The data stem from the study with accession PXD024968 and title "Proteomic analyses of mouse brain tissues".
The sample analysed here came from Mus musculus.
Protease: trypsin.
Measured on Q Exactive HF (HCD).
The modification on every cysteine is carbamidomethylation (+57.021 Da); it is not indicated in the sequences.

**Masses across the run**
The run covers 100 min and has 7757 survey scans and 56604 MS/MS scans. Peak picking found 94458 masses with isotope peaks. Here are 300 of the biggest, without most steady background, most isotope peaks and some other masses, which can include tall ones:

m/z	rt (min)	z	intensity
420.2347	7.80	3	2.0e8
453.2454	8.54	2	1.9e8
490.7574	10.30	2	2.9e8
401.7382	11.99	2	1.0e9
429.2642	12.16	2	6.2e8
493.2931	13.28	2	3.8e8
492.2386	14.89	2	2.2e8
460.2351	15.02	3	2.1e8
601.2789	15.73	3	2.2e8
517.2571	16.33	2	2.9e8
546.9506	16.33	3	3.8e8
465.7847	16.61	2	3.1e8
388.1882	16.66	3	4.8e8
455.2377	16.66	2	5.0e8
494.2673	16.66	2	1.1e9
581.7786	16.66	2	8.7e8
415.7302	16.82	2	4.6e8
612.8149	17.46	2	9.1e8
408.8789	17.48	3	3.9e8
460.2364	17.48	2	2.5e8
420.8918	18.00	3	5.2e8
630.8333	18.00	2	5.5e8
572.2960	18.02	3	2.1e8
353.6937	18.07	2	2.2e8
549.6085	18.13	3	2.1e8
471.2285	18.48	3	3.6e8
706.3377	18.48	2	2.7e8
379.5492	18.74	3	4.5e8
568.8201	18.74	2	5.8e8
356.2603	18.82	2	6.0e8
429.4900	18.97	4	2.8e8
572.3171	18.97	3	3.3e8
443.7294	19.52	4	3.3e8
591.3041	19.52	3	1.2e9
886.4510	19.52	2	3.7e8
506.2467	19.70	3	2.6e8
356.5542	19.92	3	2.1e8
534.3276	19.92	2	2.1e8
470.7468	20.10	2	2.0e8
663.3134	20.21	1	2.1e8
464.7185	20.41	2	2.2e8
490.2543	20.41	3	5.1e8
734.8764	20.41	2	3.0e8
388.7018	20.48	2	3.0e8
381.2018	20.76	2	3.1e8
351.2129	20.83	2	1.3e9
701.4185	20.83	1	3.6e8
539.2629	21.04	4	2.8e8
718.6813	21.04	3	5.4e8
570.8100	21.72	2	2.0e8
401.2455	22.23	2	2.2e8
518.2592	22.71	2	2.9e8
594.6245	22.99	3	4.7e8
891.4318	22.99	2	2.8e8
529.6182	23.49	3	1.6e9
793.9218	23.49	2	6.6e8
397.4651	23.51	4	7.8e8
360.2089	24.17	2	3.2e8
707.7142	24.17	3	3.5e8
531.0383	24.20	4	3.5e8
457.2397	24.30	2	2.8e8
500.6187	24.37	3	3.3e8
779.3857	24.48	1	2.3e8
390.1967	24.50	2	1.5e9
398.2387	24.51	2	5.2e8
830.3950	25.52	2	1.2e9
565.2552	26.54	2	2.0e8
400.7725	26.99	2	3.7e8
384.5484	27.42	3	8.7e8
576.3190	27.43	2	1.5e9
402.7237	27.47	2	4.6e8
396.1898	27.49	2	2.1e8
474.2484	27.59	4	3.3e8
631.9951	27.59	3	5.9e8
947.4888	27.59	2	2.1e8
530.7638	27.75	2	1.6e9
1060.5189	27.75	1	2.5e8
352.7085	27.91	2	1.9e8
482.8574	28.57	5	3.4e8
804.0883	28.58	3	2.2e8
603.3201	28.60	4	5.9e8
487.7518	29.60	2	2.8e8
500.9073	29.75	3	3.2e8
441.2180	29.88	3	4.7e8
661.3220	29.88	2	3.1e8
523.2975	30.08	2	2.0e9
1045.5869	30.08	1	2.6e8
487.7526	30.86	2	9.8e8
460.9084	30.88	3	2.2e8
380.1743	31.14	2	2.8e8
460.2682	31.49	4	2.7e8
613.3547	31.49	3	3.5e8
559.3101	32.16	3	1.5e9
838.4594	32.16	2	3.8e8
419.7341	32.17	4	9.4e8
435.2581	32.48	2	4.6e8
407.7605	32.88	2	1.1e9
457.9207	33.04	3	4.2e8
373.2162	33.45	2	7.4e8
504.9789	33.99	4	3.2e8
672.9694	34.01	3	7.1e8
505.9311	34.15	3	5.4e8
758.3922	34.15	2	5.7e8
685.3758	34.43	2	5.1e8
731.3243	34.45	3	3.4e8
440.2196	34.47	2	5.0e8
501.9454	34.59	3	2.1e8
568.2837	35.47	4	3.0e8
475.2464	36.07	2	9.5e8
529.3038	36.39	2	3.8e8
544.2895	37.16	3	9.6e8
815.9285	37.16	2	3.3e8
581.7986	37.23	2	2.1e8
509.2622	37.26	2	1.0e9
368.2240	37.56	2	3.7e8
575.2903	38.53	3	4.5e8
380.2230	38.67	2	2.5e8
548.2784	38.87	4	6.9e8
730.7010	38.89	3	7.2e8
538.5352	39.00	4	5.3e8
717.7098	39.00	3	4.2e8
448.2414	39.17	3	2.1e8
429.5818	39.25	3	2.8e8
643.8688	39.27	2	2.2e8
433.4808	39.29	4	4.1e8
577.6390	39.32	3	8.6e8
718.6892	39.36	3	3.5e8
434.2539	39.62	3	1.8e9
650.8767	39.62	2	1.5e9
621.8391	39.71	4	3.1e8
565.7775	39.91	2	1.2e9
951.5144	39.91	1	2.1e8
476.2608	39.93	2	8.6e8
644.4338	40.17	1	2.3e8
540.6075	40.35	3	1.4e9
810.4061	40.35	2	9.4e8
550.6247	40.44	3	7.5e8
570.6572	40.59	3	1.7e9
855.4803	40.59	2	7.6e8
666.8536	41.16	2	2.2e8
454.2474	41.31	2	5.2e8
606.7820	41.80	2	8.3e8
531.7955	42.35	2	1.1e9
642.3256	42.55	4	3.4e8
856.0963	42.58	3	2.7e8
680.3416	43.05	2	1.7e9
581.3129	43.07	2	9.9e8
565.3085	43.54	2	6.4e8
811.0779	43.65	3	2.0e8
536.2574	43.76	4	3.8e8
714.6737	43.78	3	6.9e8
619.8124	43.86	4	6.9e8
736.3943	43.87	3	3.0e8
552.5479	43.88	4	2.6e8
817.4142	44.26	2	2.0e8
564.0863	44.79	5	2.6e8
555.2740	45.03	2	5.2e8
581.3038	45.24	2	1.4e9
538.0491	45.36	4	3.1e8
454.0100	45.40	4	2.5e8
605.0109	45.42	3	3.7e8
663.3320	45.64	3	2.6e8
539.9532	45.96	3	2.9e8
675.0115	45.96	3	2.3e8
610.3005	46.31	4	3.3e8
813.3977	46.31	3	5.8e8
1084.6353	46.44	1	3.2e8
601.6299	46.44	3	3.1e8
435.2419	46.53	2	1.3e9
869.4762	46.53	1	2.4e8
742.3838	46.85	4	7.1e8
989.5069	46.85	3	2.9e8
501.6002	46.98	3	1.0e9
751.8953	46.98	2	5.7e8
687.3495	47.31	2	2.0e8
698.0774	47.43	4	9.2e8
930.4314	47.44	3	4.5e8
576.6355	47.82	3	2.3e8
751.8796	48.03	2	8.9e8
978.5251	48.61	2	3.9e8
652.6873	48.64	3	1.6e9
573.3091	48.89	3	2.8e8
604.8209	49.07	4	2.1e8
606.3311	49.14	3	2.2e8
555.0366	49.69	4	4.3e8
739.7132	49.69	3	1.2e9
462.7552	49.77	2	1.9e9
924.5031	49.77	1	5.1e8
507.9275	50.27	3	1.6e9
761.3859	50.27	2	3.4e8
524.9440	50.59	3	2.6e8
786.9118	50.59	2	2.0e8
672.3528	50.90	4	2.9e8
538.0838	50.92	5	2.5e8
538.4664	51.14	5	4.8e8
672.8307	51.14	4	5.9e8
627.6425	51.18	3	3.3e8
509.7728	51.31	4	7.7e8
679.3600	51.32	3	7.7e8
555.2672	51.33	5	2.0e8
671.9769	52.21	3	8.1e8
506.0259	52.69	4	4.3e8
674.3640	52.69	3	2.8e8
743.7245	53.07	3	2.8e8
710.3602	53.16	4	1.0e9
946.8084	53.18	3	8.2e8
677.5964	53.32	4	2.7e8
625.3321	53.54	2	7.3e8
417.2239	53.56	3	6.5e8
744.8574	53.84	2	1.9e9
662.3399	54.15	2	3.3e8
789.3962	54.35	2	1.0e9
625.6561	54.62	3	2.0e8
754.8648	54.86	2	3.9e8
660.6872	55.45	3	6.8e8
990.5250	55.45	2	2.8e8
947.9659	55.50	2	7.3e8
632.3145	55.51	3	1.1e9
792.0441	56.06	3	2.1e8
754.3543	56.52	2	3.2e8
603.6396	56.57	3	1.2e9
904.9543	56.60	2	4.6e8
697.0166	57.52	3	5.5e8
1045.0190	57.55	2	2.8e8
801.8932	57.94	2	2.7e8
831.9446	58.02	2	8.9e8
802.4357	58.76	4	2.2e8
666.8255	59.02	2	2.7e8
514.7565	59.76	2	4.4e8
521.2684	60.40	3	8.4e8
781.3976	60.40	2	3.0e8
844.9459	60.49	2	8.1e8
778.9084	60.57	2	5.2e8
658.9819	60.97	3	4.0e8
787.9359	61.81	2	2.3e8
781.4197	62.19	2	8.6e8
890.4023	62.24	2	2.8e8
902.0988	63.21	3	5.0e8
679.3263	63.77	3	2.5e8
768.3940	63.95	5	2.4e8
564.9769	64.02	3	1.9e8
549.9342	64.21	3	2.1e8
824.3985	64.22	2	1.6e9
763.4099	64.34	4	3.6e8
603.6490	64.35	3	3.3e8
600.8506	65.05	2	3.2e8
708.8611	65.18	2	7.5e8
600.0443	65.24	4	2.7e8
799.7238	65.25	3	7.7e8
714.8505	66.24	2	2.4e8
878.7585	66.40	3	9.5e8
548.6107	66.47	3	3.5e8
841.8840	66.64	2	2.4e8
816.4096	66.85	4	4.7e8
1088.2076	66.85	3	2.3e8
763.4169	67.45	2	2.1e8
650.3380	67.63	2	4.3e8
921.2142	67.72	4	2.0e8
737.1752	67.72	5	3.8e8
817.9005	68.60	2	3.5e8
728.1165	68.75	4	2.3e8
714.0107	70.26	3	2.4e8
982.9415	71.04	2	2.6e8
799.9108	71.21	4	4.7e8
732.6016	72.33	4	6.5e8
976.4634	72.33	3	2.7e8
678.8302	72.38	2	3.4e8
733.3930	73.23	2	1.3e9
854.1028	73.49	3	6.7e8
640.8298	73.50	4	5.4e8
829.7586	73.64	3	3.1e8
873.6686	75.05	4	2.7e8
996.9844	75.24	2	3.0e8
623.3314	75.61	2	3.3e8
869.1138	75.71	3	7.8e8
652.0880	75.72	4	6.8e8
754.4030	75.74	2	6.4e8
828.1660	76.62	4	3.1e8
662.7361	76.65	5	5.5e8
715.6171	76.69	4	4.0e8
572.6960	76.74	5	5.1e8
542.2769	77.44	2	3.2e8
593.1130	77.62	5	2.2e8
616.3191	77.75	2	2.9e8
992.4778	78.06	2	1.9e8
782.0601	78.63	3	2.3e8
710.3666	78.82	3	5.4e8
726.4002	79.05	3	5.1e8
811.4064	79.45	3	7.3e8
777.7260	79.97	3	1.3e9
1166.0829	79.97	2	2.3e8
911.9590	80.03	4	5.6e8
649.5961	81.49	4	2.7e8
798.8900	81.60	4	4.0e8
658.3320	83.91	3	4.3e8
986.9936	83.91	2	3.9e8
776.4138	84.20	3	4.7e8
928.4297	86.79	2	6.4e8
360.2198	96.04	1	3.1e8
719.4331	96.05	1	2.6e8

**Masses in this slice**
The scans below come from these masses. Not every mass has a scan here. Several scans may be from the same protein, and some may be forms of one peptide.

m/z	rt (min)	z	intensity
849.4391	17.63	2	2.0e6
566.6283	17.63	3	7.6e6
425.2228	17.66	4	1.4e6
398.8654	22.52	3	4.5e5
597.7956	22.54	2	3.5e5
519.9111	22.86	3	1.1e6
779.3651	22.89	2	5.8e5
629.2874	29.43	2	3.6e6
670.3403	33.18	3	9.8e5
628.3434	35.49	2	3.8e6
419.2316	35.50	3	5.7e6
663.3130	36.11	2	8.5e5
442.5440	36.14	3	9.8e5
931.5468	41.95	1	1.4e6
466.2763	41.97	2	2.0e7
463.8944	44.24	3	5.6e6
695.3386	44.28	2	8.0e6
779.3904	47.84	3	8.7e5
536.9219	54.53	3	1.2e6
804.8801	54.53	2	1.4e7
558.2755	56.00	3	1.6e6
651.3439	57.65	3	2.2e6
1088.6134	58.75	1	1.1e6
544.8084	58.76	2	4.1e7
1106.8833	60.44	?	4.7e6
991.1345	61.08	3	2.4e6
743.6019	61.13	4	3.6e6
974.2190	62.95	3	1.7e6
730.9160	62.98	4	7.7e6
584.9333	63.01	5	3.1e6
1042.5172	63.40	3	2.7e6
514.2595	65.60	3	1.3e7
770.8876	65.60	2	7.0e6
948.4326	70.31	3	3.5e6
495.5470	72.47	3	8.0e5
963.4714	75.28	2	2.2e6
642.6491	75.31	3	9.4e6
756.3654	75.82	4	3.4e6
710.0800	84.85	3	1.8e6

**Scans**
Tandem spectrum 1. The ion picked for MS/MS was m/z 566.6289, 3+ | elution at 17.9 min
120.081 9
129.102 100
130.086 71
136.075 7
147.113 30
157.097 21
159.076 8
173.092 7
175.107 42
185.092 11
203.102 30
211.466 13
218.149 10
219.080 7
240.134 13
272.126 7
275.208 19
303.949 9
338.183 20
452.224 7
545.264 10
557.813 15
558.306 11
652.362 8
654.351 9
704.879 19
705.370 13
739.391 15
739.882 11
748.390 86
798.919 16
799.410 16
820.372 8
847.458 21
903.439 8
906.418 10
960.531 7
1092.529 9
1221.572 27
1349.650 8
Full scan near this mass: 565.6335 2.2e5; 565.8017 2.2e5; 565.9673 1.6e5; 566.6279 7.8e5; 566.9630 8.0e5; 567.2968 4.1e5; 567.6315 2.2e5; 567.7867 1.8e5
Peptide candidates:
1) TTSTLQREETFEKK, 99%
Fragment matches: 147.113 y1; 275.208 y2; 652.362 y5; 654.351 y10 2+; 704.879 y11 2+; 748.390 y12 2+; 798.919 y13 2+; 203.102 b2; 129.102 y1-H2O; 130.086 y1-NH3; 739.391 y12-H2O 2+; 739.882 y12-NH3 2+; 185.092 b2-H2O; 272.126 b3-H2O; 175.107 a2; 120.081 imm F

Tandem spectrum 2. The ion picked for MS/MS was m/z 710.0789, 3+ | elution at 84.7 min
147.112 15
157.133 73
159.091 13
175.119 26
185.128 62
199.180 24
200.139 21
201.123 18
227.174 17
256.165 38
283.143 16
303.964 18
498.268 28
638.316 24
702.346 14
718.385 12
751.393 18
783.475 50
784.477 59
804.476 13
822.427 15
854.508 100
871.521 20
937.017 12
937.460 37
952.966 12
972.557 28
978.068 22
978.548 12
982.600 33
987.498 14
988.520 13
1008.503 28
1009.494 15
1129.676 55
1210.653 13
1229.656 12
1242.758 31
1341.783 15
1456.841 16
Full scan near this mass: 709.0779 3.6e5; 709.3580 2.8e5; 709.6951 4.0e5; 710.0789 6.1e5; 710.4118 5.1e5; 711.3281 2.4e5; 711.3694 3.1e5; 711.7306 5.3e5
Peptide candidates:
1) ALAMTALDVIFKPALLEGVR, 90%
Fragment matches: 175.119 y1; 854.508 y8; 982.600 y9; 1129.676 y10; 1242.758 y11; 1456.841 y13; 871.521 y16 2+; 937.017 y17 2+; 972.557 y18 2+; 185.128 b2; 256.165 b3; 157.133 a2; 199.180 internal LL-CO; 227.174 internal LL

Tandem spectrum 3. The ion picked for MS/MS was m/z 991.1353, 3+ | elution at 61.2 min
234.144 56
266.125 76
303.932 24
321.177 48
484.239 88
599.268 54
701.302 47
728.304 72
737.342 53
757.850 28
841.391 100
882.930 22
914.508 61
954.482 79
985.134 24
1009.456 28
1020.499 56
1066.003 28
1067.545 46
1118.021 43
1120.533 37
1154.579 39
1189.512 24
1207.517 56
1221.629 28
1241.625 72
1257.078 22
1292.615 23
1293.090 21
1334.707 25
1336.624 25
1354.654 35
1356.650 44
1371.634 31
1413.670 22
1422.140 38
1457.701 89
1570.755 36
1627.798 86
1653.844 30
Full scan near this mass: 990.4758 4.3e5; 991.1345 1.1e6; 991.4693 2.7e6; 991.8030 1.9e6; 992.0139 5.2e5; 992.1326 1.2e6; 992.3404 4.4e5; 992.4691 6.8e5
Peptide candidates:
1) KTASAYDYGYSHGLTDSSLLLEDYSSK, 99%
Fragment matches: 234.144 y2; 321.177 y3; 484.239 y4; 599.268 y5; 728.304 y6; 841.391 y7; 954.482 y8; 1067.545 y9; 1154.579 y10; 1241.625 y11; 1356.650 y12; 1457.701 y13; 1570.755 y14; 1627.798 y15; 882.930 y16 2+; 1118.021 y20 2+; 1257.078 y22 2+; 1292.615 y23 2+; 1371.634 y25 2+; 1422.140 y26 2+; 737.342 b7; 1207.517 b11; 701.302 b13 2+; 757.850 b14 2+; 1009.456 b19 2+; 1066.003 b20 2+; 1189.512 b11-H2O; 985.134 p-H2O 3+

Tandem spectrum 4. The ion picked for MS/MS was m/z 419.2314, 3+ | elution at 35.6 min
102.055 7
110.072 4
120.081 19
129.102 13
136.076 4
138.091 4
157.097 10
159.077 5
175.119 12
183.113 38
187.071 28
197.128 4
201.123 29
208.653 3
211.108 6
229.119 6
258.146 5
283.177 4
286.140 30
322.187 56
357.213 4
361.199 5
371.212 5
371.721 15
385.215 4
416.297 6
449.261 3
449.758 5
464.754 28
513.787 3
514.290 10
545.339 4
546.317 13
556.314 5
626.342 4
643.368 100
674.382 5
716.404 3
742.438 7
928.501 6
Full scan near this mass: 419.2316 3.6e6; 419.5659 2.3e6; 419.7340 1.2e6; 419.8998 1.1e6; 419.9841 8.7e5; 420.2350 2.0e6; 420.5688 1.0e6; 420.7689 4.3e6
Peptide candidates:
1) EVVGEVPGKWR, 99%
Fragment matches: 175.119 y1; 361.199 y2; 546.317 y4; 643.368 y5; 322.187 y5 2+; 742.438 y6; 371.721 y6 2+; 928.501 y8; 464.754 y8 2+; 514.290 y9 2+; 229.119 b2; 626.342 y5-NH3; 211.108 b2-H2O; 102.055 a1; 201.123 a2; 129.102 internal VG-CO; 157.097 internal VG; 159.077 internal GE-CO; 187.071 internal GE; 197.128 internal VP; 283.177 internal PGK; 286.140 internal VGE

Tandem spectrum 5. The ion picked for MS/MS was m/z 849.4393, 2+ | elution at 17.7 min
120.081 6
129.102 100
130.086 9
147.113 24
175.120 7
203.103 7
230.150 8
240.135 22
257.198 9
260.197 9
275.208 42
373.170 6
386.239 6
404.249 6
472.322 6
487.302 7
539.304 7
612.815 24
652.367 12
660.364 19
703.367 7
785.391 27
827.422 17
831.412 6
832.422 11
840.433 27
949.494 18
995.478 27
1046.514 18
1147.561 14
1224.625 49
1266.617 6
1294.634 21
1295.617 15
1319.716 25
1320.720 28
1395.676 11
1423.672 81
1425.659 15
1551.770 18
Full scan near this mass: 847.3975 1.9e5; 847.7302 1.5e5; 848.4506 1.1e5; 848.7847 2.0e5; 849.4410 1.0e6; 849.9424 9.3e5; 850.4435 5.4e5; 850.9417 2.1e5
The same neutral mass as scan 1, at another charge and at about the same time. The peaks in common include scan 1's b2, y1, y2 and y5.
Peptide candidates:
1) TTSTLQREETFEKK, 90%
Fragment matches: 147.113 y1; 275.208 y2; 404.249 y3; 652.367 y5; 203.103 b2; 1046.514 b9; 1147.561 b10; 1294.634 b11; 1423.672 b12; 1551.770 b13; 129.102 y1-H2O; 130.086 y1-NH3; 257.198 y2-H2O; 386.239 y3-H2O; 373.170 b4-H2O; 1395.676 a12; 840.433 p-H2O 2+; 120.081 imm F

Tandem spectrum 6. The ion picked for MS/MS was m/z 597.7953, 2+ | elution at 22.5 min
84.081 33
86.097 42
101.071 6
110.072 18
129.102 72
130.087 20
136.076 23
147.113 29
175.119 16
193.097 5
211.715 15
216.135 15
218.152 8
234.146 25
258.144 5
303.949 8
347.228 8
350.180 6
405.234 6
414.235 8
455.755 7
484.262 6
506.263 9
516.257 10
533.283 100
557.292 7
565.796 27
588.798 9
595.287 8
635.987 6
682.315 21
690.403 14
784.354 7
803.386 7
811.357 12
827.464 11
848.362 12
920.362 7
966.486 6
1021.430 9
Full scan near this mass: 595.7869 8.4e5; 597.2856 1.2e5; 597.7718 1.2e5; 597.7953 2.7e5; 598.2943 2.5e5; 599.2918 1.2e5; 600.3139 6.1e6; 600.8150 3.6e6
Peptide candidates:
1) YGM[Oxidation]HTLEISK, 99%
Fragment matches: 147.113 y1; 234.146 y2; 347.228 y3; 690.403 y6; 827.464 y7; 414.235 y7 2+; 848.362 b7; 129.102 y1-H2O; 130.087 y1-NH3; 216.135 y2-H2O; 405.234 y7-H2O 2+; 193.097 a2; 565.796 p-CH4SO 2+; 84.081 imm K-NH3; 86.097 imm L/I; 110.072 imm H; 136.076 imm Y

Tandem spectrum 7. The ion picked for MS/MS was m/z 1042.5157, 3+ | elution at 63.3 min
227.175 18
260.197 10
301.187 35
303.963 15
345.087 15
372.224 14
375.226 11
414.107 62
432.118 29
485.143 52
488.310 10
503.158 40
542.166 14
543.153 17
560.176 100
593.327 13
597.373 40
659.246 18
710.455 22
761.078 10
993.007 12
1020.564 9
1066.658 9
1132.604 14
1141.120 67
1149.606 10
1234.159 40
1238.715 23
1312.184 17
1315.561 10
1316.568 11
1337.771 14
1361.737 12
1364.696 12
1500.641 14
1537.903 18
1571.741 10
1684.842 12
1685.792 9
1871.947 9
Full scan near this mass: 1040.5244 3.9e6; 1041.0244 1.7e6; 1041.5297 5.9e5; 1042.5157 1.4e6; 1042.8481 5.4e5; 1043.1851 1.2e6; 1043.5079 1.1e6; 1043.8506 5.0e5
Peptide candidates:
1) CSN[Ammonia-loss]SAGVGEPSETTEVTVVGDKLDIPKAPGK, 40%
Fragment matches: 301.187 y3; 372.224 y4; 597.373 y6; 710.455 y7; 1066.658 y10; 1238.715 y12; 1337.771 y13; 1537.903 y15; 1141.120 y22 2+; 1234.159 y24 2+; 1312.184 y26 2+; 345.087 b3; 432.118 b4; 503.158 b5; 560.176 b6; 659.246 b7; 1132.604 y22-NH3 2+; 414.107 b4-H2O; 485.143 b5-H2O; 542.166 b6-H2O; 543.153 b6-NH3

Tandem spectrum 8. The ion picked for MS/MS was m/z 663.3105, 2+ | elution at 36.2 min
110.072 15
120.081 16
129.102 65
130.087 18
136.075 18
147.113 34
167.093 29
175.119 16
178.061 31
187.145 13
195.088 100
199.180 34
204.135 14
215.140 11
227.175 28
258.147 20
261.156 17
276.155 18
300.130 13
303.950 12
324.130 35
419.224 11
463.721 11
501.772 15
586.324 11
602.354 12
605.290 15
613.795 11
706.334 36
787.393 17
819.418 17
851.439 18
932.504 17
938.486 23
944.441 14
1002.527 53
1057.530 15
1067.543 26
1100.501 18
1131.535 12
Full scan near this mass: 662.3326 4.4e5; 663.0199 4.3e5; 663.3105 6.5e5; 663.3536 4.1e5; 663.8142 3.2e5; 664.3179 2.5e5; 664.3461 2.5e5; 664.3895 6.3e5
Peptide candidates:
1) GHEGIM[Oxidation]YFVEK, 90%
Fragment matches: 147.113 y1; 276.155 y2; 1131.535 y9; 195.088 b2; 324.130 b3; 129.102 y1-H2O; 130.087 y1-NH3; 258.147 y2-H2O; 1067.543 y9-CH4SO; 167.093 a2; 110.072 imm H; 120.081 imm F; 136.075 imm Y

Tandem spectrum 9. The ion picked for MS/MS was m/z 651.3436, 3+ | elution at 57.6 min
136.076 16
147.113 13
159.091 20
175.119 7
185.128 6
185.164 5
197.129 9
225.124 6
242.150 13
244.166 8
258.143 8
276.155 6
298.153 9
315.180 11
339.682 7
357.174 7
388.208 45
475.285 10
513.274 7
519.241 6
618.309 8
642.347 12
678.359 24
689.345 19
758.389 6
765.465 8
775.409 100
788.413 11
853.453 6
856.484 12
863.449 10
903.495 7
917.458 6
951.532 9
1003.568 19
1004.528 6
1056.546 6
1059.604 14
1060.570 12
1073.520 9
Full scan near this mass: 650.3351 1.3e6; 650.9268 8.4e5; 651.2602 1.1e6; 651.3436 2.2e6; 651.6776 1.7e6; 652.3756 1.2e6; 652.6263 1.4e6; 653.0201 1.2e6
Peptide candidates:
1) KNS[Phospho]LVLQWKPPVYSGR, 70%
Fragment matches: 175.119 y1; 678.359 y6; 339.682 y6 2+; 775.409 y7; 388.208 y7 2+; 758.389 y7-NH3; 765.465 b7-H3PO4; 951.532 b8-H3PO4; 197.129 internal PV; 242.150 internal LQ; 315.180 internal WK; 136.076 imm Y; 159.091 imm W

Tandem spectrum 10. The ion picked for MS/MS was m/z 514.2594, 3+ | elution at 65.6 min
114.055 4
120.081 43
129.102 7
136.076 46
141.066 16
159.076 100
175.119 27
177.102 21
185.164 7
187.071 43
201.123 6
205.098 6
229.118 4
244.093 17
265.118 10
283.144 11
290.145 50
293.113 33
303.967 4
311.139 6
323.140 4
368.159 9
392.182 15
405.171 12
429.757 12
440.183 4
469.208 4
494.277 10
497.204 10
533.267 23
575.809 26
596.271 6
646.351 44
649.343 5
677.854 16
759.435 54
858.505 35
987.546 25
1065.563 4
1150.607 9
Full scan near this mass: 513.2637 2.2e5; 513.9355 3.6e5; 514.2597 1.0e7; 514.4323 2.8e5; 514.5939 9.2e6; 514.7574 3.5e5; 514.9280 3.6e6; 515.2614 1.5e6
Peptide candidates:
1) DAGFYEVILKDDR, 99%
Fragment matches: 175.119 y1; 290.145 y2; 405.171 y3; 533.267 y4; 646.351 y5; 759.435 y6; 858.505 y7; 429.757 y7 2+; 987.546 y8; 494.277 y8 2+; 1150.607 y9; 575.809 y9 2+; 649.343 y10 2+; 677.854 y11 2+; 187.071 b2; 244.093 b3; 159.076 a2; 177.102 internal GF-CO; 201.123 internal EV-CO; 205.098 internal GF; 229.118 internal EV; 265.118 internal YE-CO; 283.144 internal FY-CO; 293.113 internal YE; 311.139 internal FY; 368.159 internal GFY; 392.182 internal YEV; 440.183 internal FYE; 497.204 internal GFYE; 120.081 imm F; 136.076 imm Y

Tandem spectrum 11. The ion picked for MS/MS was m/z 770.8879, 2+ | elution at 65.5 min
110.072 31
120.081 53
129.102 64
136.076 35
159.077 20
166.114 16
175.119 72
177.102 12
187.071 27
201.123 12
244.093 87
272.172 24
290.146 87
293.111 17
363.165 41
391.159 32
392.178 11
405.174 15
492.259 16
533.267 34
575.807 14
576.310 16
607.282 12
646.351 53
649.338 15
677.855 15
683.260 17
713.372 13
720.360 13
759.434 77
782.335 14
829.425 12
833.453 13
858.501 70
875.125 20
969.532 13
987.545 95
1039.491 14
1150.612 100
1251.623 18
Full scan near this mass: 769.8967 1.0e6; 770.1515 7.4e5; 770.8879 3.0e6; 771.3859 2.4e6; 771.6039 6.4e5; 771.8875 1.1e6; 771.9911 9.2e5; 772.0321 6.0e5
The same neutral mass as scan 10, at another charge and at about the same time. Shared peaks include that scan's y5, y6, y7, y8, y9, y9 2+, y10 2+ and y11 2+.
Peptide candidates:
1) DAGFYEVILKDDR, 99%
Fragment matches: 175.119 y1; 290.146 y2; 405.174 y3; 533.267 y4; 646.351 y5; 759.434 y6; 858.501 y7; 987.545 y8; 1150.612 y9; 575.807 y9 2+; 649.338 y10 2+; 677.855 y11 2+; 713.372 y12 2+; 187.071 b2; 244.093 b3; 391.159 b4; 683.260 b6; 782.335 b7; 1251.623 b11; 969.532 y8-H2O; 159.077 a2; 363.165 a4; 293.111 internal YE; 392.178 internal YEV; 120.081 imm F; 136.076 imm Y; 576.310 y9 2+ 13C

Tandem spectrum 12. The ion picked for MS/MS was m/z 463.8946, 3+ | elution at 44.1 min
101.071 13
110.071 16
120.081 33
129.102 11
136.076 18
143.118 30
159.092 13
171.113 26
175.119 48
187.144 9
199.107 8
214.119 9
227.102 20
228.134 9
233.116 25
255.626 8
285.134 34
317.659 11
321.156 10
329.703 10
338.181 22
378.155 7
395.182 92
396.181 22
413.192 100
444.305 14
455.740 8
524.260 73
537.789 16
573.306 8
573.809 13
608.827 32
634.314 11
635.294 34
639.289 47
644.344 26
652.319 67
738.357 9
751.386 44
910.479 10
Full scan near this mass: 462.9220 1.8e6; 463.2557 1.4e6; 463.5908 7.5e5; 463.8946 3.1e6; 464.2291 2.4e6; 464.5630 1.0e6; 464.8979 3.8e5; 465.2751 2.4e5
Peptide candidates:
1) HFQPEVQWYR, 99%
Fragment matches: 175.119 y1; 338.181 y2; 524.260 y3; 652.319 y4; 751.386 y5; 285.134 b2; 413.192 b3; 255.626 b4 2+; 639.289 b5; 738.357 b6; 321.156 y2-NH3; 635.294 y4-NH3; 395.182 b3-H2O; 199.107 internal PE-CO; 227.102 internal PE; 228.134 internal VQ; 101.071 imm Q; 110.071 imm H; 120.081 imm F; 136.076 imm Y; 159.092 imm W

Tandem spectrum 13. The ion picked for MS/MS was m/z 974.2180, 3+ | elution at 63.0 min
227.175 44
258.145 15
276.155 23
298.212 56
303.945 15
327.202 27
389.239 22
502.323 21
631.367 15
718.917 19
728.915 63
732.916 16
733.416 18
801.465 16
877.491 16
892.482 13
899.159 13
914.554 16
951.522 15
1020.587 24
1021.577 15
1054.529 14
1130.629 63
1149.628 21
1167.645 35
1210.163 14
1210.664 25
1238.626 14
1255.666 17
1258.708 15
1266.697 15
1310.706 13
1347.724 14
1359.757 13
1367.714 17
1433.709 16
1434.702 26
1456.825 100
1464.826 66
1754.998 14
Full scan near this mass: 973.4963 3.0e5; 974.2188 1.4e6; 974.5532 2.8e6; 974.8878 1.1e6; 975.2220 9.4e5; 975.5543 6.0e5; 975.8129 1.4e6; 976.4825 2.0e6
Peptide candidates:
1) LLALSQEHKFPTVPTKSELAVEILEK, 99%
Fragment matches: 276.155 y2; 389.239 y3; 502.323 y4; 631.367 y5; 801.465 y7; 914.554 y8; 1130.629 y10; 1258.708 y11; 1359.757 y12; 1456.825 y13; 728.915 y13 2+; 877.491 y16 2+; 1255.666 y22 2+; 1347.724 y24 2+; 227.175 b2; 298.212 b3; 892.482 b8; 1020.587 b9; 1167.645 b10; 1464.826 b13; 732.916 b13 2+; 1210.163 b22 2+; 1266.697 b23 2+; 258.145 y2-H2O; 1149.628 b10-H2O; 327.202 internal PTK; 733.416 b13 2+ 13C; 1210.664 b22 2+ 13C

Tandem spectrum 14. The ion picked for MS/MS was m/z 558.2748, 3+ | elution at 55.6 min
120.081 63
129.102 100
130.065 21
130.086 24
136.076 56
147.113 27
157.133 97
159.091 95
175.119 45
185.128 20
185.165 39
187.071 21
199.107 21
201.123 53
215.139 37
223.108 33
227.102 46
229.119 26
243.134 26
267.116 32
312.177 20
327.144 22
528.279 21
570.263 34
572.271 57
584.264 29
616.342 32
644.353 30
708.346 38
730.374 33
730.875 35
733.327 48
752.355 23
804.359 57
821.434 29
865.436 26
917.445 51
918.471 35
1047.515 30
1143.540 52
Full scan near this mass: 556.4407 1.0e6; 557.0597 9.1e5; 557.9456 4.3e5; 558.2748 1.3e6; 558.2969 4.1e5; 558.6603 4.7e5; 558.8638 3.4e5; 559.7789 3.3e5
Peptide candidates:
1) AIWSAPELAYEEHR selected as M+1, 99%
Fragment matches: 175.119 y1; 312.177 y2; 570.263 y4; 733.327 y5; 804.359 y6; 917.445 y7; 1143.540 y9; 572.271 y9 2+; 185.128 b2; 157.133 a2; 199.107 internal PE-CO; 215.139 internal EL-CO; 227.102 internal PE; 243.134 internal EL; 136.076 imm Y; 159.091 imm W

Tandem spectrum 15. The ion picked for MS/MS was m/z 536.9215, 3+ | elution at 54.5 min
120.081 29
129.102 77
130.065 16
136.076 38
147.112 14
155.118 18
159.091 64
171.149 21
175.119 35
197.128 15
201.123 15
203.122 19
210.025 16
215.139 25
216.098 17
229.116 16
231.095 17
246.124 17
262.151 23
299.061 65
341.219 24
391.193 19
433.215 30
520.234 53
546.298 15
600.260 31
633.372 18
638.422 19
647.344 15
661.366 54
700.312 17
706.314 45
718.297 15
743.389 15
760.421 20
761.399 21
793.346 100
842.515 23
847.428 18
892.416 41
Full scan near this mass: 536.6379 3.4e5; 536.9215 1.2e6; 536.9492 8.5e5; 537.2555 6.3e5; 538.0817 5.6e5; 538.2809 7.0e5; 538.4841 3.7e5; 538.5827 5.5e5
Peptide candidates:
1) NTDTSVVVSWEESR, 99%
Fragment matches: 175.119 y1; 262.151 y2; 391.193 y3; 520.234 y4; 706.314 y5; 793.346 y6; 892.416 y7; 216.098 b2; 600.260 b6-H2O; 700.312 b7-NH3; 159.091 imm W

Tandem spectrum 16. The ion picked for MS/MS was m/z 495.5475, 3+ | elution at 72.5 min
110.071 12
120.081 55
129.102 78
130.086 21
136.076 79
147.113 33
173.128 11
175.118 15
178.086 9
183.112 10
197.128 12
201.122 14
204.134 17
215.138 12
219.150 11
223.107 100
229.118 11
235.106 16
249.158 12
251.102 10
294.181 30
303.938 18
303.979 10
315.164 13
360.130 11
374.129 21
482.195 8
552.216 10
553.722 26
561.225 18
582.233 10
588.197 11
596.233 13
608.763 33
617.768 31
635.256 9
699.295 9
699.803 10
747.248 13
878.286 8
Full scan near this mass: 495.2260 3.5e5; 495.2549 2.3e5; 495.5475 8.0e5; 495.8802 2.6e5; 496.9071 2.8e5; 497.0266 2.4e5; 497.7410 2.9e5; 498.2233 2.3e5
Peptide candidates:
1) SYLSEEMIAEFK, carrying a calcium ion in place of two protons (+37.947 Da) at an undetermined site, 90%
Fragment matches: 147.113 y1; 294.181 y2; 561.225 y9 2+; 617.768 y10 2+; 699.295 y11 2+; 251.102 b2; 747.248 b6; 878.286 b7; 129.102 y1-H2O; 130.086 y1-NH3; 552.216 y9-H2O 2+; 608.763 y10-H2O 2+; 223.107 a2; 173.128 internal LS-CO; 183.112 internal LS-H2O; 201.122 internal LS; 120.081 imm F; 136.076 imm Y; 699.803 y11 2+ 13C

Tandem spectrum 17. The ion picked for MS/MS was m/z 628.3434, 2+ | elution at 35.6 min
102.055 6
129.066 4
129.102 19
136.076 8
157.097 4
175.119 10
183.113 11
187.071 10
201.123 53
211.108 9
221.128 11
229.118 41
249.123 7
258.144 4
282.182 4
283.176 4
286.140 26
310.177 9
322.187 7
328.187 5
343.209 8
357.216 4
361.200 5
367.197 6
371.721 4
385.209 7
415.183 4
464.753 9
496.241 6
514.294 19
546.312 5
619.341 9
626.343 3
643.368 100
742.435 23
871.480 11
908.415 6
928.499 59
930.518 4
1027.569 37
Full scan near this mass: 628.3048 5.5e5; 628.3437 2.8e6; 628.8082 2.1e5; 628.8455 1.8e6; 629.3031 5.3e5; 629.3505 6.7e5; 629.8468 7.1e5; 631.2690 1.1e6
The same neutral mass as scan 4, at another charge and at about the same time. Shared peaks include that scan's y2, y4, y5, y5 2+, y6, y6 2+, y8 and y8 2+.
Peptide candidates:
1) EVVGEVPGKWR, 99%
Fragment matches: 175.119 y1; 361.200 y2; 546.312 y4; 643.368 y5; 322.187 y5 2+; 742.435 y6; 371.721 y6 2+; 871.480 y7; 928.499 y8; 464.753 y8 2+; 1027.569 y9; 229.118 b2; 328.187 b3; 385.209 b4; 626.343 y5-NH3; 211.108 b2-H2O; 310.177 b3-H2O; 367.197 b4-H2O; 496.241 b5-H2O; 102.055 a1; 201.123 a2; 357.216 a4; 619.341 p-H2O 2+; 129.102 internal VG-CO; 157.097 internal VG; 187.071 internal GE; 283.176 internal PGK; 286.140 internal VGE

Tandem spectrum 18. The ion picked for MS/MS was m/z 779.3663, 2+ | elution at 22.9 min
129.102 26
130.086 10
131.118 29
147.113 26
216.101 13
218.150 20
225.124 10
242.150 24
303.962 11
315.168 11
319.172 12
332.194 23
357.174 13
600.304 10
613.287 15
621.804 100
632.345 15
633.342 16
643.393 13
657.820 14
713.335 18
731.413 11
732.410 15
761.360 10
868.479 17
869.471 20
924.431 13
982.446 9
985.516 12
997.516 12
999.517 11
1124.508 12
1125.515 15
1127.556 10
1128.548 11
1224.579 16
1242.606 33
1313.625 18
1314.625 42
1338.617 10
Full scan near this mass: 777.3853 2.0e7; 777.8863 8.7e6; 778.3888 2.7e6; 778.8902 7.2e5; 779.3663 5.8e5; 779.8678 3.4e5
Peptide candidates:
1) WEPCNNNPVKGSR, 90%
Fragment matches: 319.172 y3; 643.393 y6; 985.516 y9; 1242.606 y11; 621.804 y11 2+; 1224.579 y11-H2O; 613.287 y11-NH3 2+

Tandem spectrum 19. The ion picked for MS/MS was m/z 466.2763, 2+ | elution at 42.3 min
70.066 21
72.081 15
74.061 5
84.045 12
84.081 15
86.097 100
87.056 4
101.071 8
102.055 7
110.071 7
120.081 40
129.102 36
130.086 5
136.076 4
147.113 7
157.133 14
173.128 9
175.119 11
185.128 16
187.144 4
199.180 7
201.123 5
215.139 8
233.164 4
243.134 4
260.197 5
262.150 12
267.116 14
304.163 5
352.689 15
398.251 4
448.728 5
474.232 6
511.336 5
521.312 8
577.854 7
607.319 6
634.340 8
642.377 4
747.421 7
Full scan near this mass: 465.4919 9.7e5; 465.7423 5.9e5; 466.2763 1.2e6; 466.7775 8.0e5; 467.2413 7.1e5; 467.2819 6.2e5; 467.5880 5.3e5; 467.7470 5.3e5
Peptide candidates:
1) IALSATDLK, 99%
Fragment matches: 147.113 y1; 260.197 y2; 634.340 y6; 747.421 y7; 185.128 b2; 129.102 y1-H2O; 130.086 y1-NH3; 157.133 a2; 74.061 imm T; 84.081 imm K-NH3; 86.097 imm L/I

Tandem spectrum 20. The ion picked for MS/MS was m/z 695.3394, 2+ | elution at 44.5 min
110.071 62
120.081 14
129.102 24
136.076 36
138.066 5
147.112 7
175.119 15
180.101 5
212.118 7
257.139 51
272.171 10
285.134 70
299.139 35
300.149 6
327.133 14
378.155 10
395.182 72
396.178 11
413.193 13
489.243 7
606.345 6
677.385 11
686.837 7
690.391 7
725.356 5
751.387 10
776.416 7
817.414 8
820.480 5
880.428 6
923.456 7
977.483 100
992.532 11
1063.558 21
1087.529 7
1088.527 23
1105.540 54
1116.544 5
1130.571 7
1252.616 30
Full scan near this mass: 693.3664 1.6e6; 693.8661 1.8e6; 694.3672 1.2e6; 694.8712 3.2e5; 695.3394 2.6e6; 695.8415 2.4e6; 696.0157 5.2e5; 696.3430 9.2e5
The same neutral mass as scan 12, in a different charge state and at about the same time. Shared peaks include scan 12's b2, b3, y1 and y5.
Peptide candidates:
1) HFQPEVQWYR, 99%
Fragment matches: 175.119 y1; 751.387 y5; 880.428 y6; 977.483 y7; 489.243 y7 2+; 1105.540 y8; 1252.616 y9; 285.134 b2; 413.193 b3; 1087.529 y8-H2O; 395.182 b3-H2O; 257.139 a2; 110.071 imm H; 120.081 imm F; 136.076 imm Y

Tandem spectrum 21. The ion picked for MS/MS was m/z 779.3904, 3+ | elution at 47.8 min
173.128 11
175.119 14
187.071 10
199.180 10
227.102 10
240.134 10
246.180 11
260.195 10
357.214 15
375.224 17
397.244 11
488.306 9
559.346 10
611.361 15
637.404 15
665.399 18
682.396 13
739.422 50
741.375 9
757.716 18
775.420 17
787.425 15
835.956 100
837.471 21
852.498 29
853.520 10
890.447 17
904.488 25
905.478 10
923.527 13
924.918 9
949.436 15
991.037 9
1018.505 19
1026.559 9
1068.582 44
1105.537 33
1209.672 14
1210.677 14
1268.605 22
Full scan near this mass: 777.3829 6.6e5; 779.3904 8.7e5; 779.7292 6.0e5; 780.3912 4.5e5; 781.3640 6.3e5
Peptide candidates:
1) VRAVNAAGLSEYSQDSEAIEVK, 90%
Fragment matches: 246.180 y2; 375.224 y3; 488.306 y4; 559.346 y5; 775.420 y7; 890.447 y8; 1018.505 y9; 1105.537 y10; 1268.605 y11; 611.361 b6; 682.396 b7; 739.422 b8; 852.498 b9; 1068.582 b11; 357.214 y3-H2O

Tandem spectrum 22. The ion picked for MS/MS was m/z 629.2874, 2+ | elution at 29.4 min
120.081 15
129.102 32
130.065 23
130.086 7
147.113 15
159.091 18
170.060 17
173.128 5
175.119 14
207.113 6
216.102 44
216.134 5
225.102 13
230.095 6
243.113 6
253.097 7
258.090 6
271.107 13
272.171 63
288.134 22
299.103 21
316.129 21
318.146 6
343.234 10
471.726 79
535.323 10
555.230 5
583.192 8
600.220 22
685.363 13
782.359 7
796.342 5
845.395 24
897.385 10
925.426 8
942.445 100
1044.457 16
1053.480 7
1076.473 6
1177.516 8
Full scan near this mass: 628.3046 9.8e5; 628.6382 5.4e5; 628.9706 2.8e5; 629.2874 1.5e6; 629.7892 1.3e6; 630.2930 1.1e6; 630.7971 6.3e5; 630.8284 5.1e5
Against scan 18, the neutral mass is about 300.16 Da lighter. Moved by the same mass, divided by the ion's charge: that scan's y6 to 343.234 (y3 here), y9 to 685.363 (y6 here), y11 to 942.445 (y8 here), y11 2+ to 471.726 (y8 2+ here).
Peptide candidates:
1) WEPCNNNPVK, 99%
Fragment matches: 147.113 y1; 343.234 y3; 685.363 y6; 845.395 y7; 942.445 y8; 471.726 y8 2+; 316.129 b2; 129.102 y1-H2O; 130.086 y1-NH3; 925.426 y8-NH3; 1053.480 y9-H2O; 288.134 a2; 230.095 internal PC-CO; 258.090 internal PC; 600.220 internal PCNNN; 159.091 imm W

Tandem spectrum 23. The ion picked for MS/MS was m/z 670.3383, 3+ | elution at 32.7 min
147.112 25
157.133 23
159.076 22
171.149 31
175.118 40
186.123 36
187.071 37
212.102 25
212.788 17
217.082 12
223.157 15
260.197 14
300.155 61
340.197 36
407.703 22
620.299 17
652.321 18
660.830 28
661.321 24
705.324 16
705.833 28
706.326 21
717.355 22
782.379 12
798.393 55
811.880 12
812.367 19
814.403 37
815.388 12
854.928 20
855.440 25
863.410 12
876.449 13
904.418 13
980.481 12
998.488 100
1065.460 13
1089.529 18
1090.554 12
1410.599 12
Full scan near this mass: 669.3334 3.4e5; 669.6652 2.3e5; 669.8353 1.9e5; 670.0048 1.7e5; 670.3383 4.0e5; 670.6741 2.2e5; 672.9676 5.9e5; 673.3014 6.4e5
Peptide candidates:
1) DALLGSNPNKPSPPSSPSSR selected as M+1, 90%
Fragment matches: 175.118 y1; 620.299 y6; 717.355 y7; 814.403 y8; 407.703 y8 2+; 998.488 y10; 798.393 y16 2+; 854.928 y17 2+; 187.071 b2; 300.155 b3; 980.481 y10-H2O; 660.830 y13-NH3 2+; 1090.554 b11-NH3; 159.076 a2; 212.102 internal NP; 340.197 internal PNK

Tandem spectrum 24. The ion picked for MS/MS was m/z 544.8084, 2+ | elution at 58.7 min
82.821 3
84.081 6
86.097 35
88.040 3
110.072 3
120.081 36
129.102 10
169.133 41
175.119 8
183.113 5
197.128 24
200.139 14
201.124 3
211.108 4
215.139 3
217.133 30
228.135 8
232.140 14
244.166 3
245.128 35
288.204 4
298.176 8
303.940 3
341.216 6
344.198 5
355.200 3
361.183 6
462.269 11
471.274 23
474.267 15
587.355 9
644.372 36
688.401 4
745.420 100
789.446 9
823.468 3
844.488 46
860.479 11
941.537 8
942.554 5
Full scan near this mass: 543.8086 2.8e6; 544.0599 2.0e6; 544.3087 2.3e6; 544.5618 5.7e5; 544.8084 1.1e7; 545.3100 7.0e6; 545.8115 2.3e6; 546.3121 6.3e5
Peptide candidates:
1) FPVTGLIEGR, 99%
Fragment matches: 175.119 y1; 232.140 y2; 361.183 y3; 474.267 y4; 587.355 y5; 644.372 y6; 745.420 y7; 844.488 y8; 941.537 y9; 471.274 y9 2+; 245.128 b2; 344.198 b3; 462.269 y9-H2O 2+; 217.133 a2; 169.133 internal PV-CO; 183.113 internal VT-H2O; 197.128 internal PV; 201.124 internal VT; 298.176 internal PVT; 355.200 internal PVTG; 86.097 imm L/I; 120.081 imm F

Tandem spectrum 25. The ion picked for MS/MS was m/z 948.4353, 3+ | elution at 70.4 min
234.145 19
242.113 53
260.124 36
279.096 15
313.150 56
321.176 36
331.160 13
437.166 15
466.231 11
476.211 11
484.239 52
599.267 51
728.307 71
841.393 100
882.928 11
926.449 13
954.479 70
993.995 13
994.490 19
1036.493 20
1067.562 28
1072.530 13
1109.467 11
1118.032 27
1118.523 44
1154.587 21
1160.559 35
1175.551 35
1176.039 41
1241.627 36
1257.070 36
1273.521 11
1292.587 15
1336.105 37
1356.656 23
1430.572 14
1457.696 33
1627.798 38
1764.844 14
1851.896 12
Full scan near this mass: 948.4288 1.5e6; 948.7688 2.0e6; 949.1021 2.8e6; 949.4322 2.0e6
Against scan 3, the neutral mass is about 128.10 Da lighter. Recurring here: scan 3's y11, y12, y13, y15, y16 2+, y20 2+, y22 2+ and y23 2+.
Peptide candidates:
1) TASAYDYGYSHGLTDSSLLLEDYSSK, 99%
Fragment matches: 234.145 y2; 321.176 y3; 484.239 y4; 599.267 y5; 728.307 y6; 841.393 y7; 954.479 y8; 1067.562 y9; 1154.587 y10; 1241.627 y11; 1356.656 y12; 1457.696 y13; 1627.798 y15; 1764.844 y16; 882.928 y16 2+; 1851.896 y17; 926.449 y17 2+; 1036.493 y19 2+; 1118.032 y20 2+; 1175.551 y21 2+; 1257.070 y22 2+; 1292.587 y23 2+; 1336.105 y24 2+; 260.124 b3; 331.160 b4; 1273.521 b12; 466.231 y4-H2O; 242.113 b3-H2O; 313.150 b4-H2O; 476.211 b5-H2O; 279.096 internal YD; 437.166 internal SAYD

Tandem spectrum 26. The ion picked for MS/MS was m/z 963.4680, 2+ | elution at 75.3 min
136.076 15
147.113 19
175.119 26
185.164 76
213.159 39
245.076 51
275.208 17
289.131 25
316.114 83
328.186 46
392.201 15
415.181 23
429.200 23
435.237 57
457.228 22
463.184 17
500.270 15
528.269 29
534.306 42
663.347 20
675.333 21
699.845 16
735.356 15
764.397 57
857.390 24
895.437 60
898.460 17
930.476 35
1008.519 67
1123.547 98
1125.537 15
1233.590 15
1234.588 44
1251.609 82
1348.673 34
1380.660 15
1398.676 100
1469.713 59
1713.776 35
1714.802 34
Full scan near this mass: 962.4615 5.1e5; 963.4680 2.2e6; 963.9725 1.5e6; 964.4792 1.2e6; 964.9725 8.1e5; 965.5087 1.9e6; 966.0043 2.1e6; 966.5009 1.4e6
Peptide candidates:
1) LVDEAFQDLMTEVCKK, 99%
Fragment matches: 147.113 y1; 275.208 y2; 435.237 y3; 534.306 y4; 663.347 y5; 764.397 y6; 895.437 y7; 1008.519 y8; 1123.547 y9; 1251.609 y10; 1398.676 y11; 699.845 y11 2+; 1469.713 y12; 735.356 y12 2+; 1713.776 y14; 857.390 y14 2+; 213.159 b2; 328.186 b3; 457.228 b4; 528.269 b5; 675.333 b6; 1233.590 y10-H2O; 1234.588 y10-NH3; 1380.660 y11-H2O; 185.164 a2; 500.270 a5; 245.076 internal DE; 289.131 internal CK; 316.114 internal DEA; 415.181 internal VDEA; 463.184 internal DEAF

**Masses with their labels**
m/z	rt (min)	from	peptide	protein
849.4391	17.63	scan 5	TTSTLQREETFEKK	Myom1
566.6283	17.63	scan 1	TTSTLQREETFEKK	Myom1
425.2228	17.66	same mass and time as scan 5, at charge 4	TTSTLQREETFEKK	Myom1
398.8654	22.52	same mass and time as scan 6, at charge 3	YGM[Oxidation]HTLEISK	Myom1
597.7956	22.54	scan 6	YGM[Oxidation]HTLEISK	Myom1
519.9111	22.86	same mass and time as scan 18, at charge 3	WEPCNNNPVKGSR	Myom1
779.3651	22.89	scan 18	WEPCNNNPVKGSR	Myom1
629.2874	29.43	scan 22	WEPCNNNPVK	Myom1
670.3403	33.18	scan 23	DALLGSNPNKPSPPSSPSSR selected as M+1	Myom1
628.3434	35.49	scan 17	EVVGEVPGKWR	Myom1
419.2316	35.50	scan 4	EVVGEVPGKWR	Myom1
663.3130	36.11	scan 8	GHEGIM[Oxidation]YFVEK	Myom1
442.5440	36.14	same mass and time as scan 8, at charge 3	GHEGIM[Oxidation]YFVEK	Myom1
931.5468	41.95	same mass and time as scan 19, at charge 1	IALSATDLK	Myom1
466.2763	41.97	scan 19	IALSATDLK	Myom1
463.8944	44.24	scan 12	HFQPEVQWYR	Myom1
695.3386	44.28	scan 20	HFQPEVQWYR	Myom1
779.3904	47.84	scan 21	VRAVNAAGLSEYSQDSEAIEVK	Myom1
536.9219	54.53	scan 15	NTDTSVVVSWEESR	Myom1
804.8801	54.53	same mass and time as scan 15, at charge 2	NTDTSVVVSWEESR	Myom1
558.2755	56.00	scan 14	AIWSAPELAYEEHR selected as M+1	Pm20d2
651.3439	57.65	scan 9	KNS[Phospho]LVLQWKPPVYSGR (uncertain)	Myom1, if the peptide is right
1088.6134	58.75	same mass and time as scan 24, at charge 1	FPVTGLIEGR	Myom1
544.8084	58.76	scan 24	FPVTGLIEGR	Myom1
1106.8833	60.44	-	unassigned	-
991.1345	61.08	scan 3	KTASAYDYGYSHGLTDSSLLLEDYSSK	Myom1
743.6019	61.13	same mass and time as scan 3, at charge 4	KTASAYDYGYSHGLTDSSLLLEDYSSK	Myom1
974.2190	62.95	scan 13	LLALSQEHKFPTVPTKSELAVEILEK	Myom1
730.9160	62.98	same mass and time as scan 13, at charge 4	LLALSQEHKFPTVPTKSELAVEILEK	Myom1
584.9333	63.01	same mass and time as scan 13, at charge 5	LLALSQEHKFPTVPTKSELAVEILEK	Myom1
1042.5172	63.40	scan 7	CSN[Ammonia-loss]SAGVGEPSETTEVTVVGDKLDIPKAPGK (only a guess)	Myom1, if the peptide is right
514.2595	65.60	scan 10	DAGFYEVILKDDR	Myom1
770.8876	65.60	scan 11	DAGFYEVILKDDR	Myom1
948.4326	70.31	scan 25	TASAYDYGYSHGLTDSSLLLEDYSSK	Myom1
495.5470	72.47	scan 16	SYLSEEMIAEFK with a calcium ion in place of two protons (+37.947 Da); the site is not settled	Tnnc2
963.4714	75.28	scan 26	LVDEAFQDLMTEVCKK	Myom1
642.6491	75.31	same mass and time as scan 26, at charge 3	LVDEAFQDLMTEVCKK	Myom1
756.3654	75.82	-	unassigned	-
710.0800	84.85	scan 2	ALAMTALDVIFKPALLEGVR	Pm20d2

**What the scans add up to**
- Scans 1, 3, 4, 5, 6, 8, 10, 11, 12, 13, 15, 17, 18, 19, 20, 21, 22, 23, 24, 25 and 26: 17 peptides of Myomesin-1 (Myom1, Q62234). These scans cover residues 96-122, 207-220, 313-322, 416-425, 549-558, 645-655, 730-743, 763-775, 791-812, 852-871, 956-966, 1214-1239, 1404-1416 and 1425-1449 of its 1667 residues. Scans 7 and 9 may belong here too.
- Scans 2 and 14: 2 peptides of Xaa-Arg dipeptidase (Pm20d2, A3KG59). These scans cover residues 43-56 and 395-414 of its 431 residues.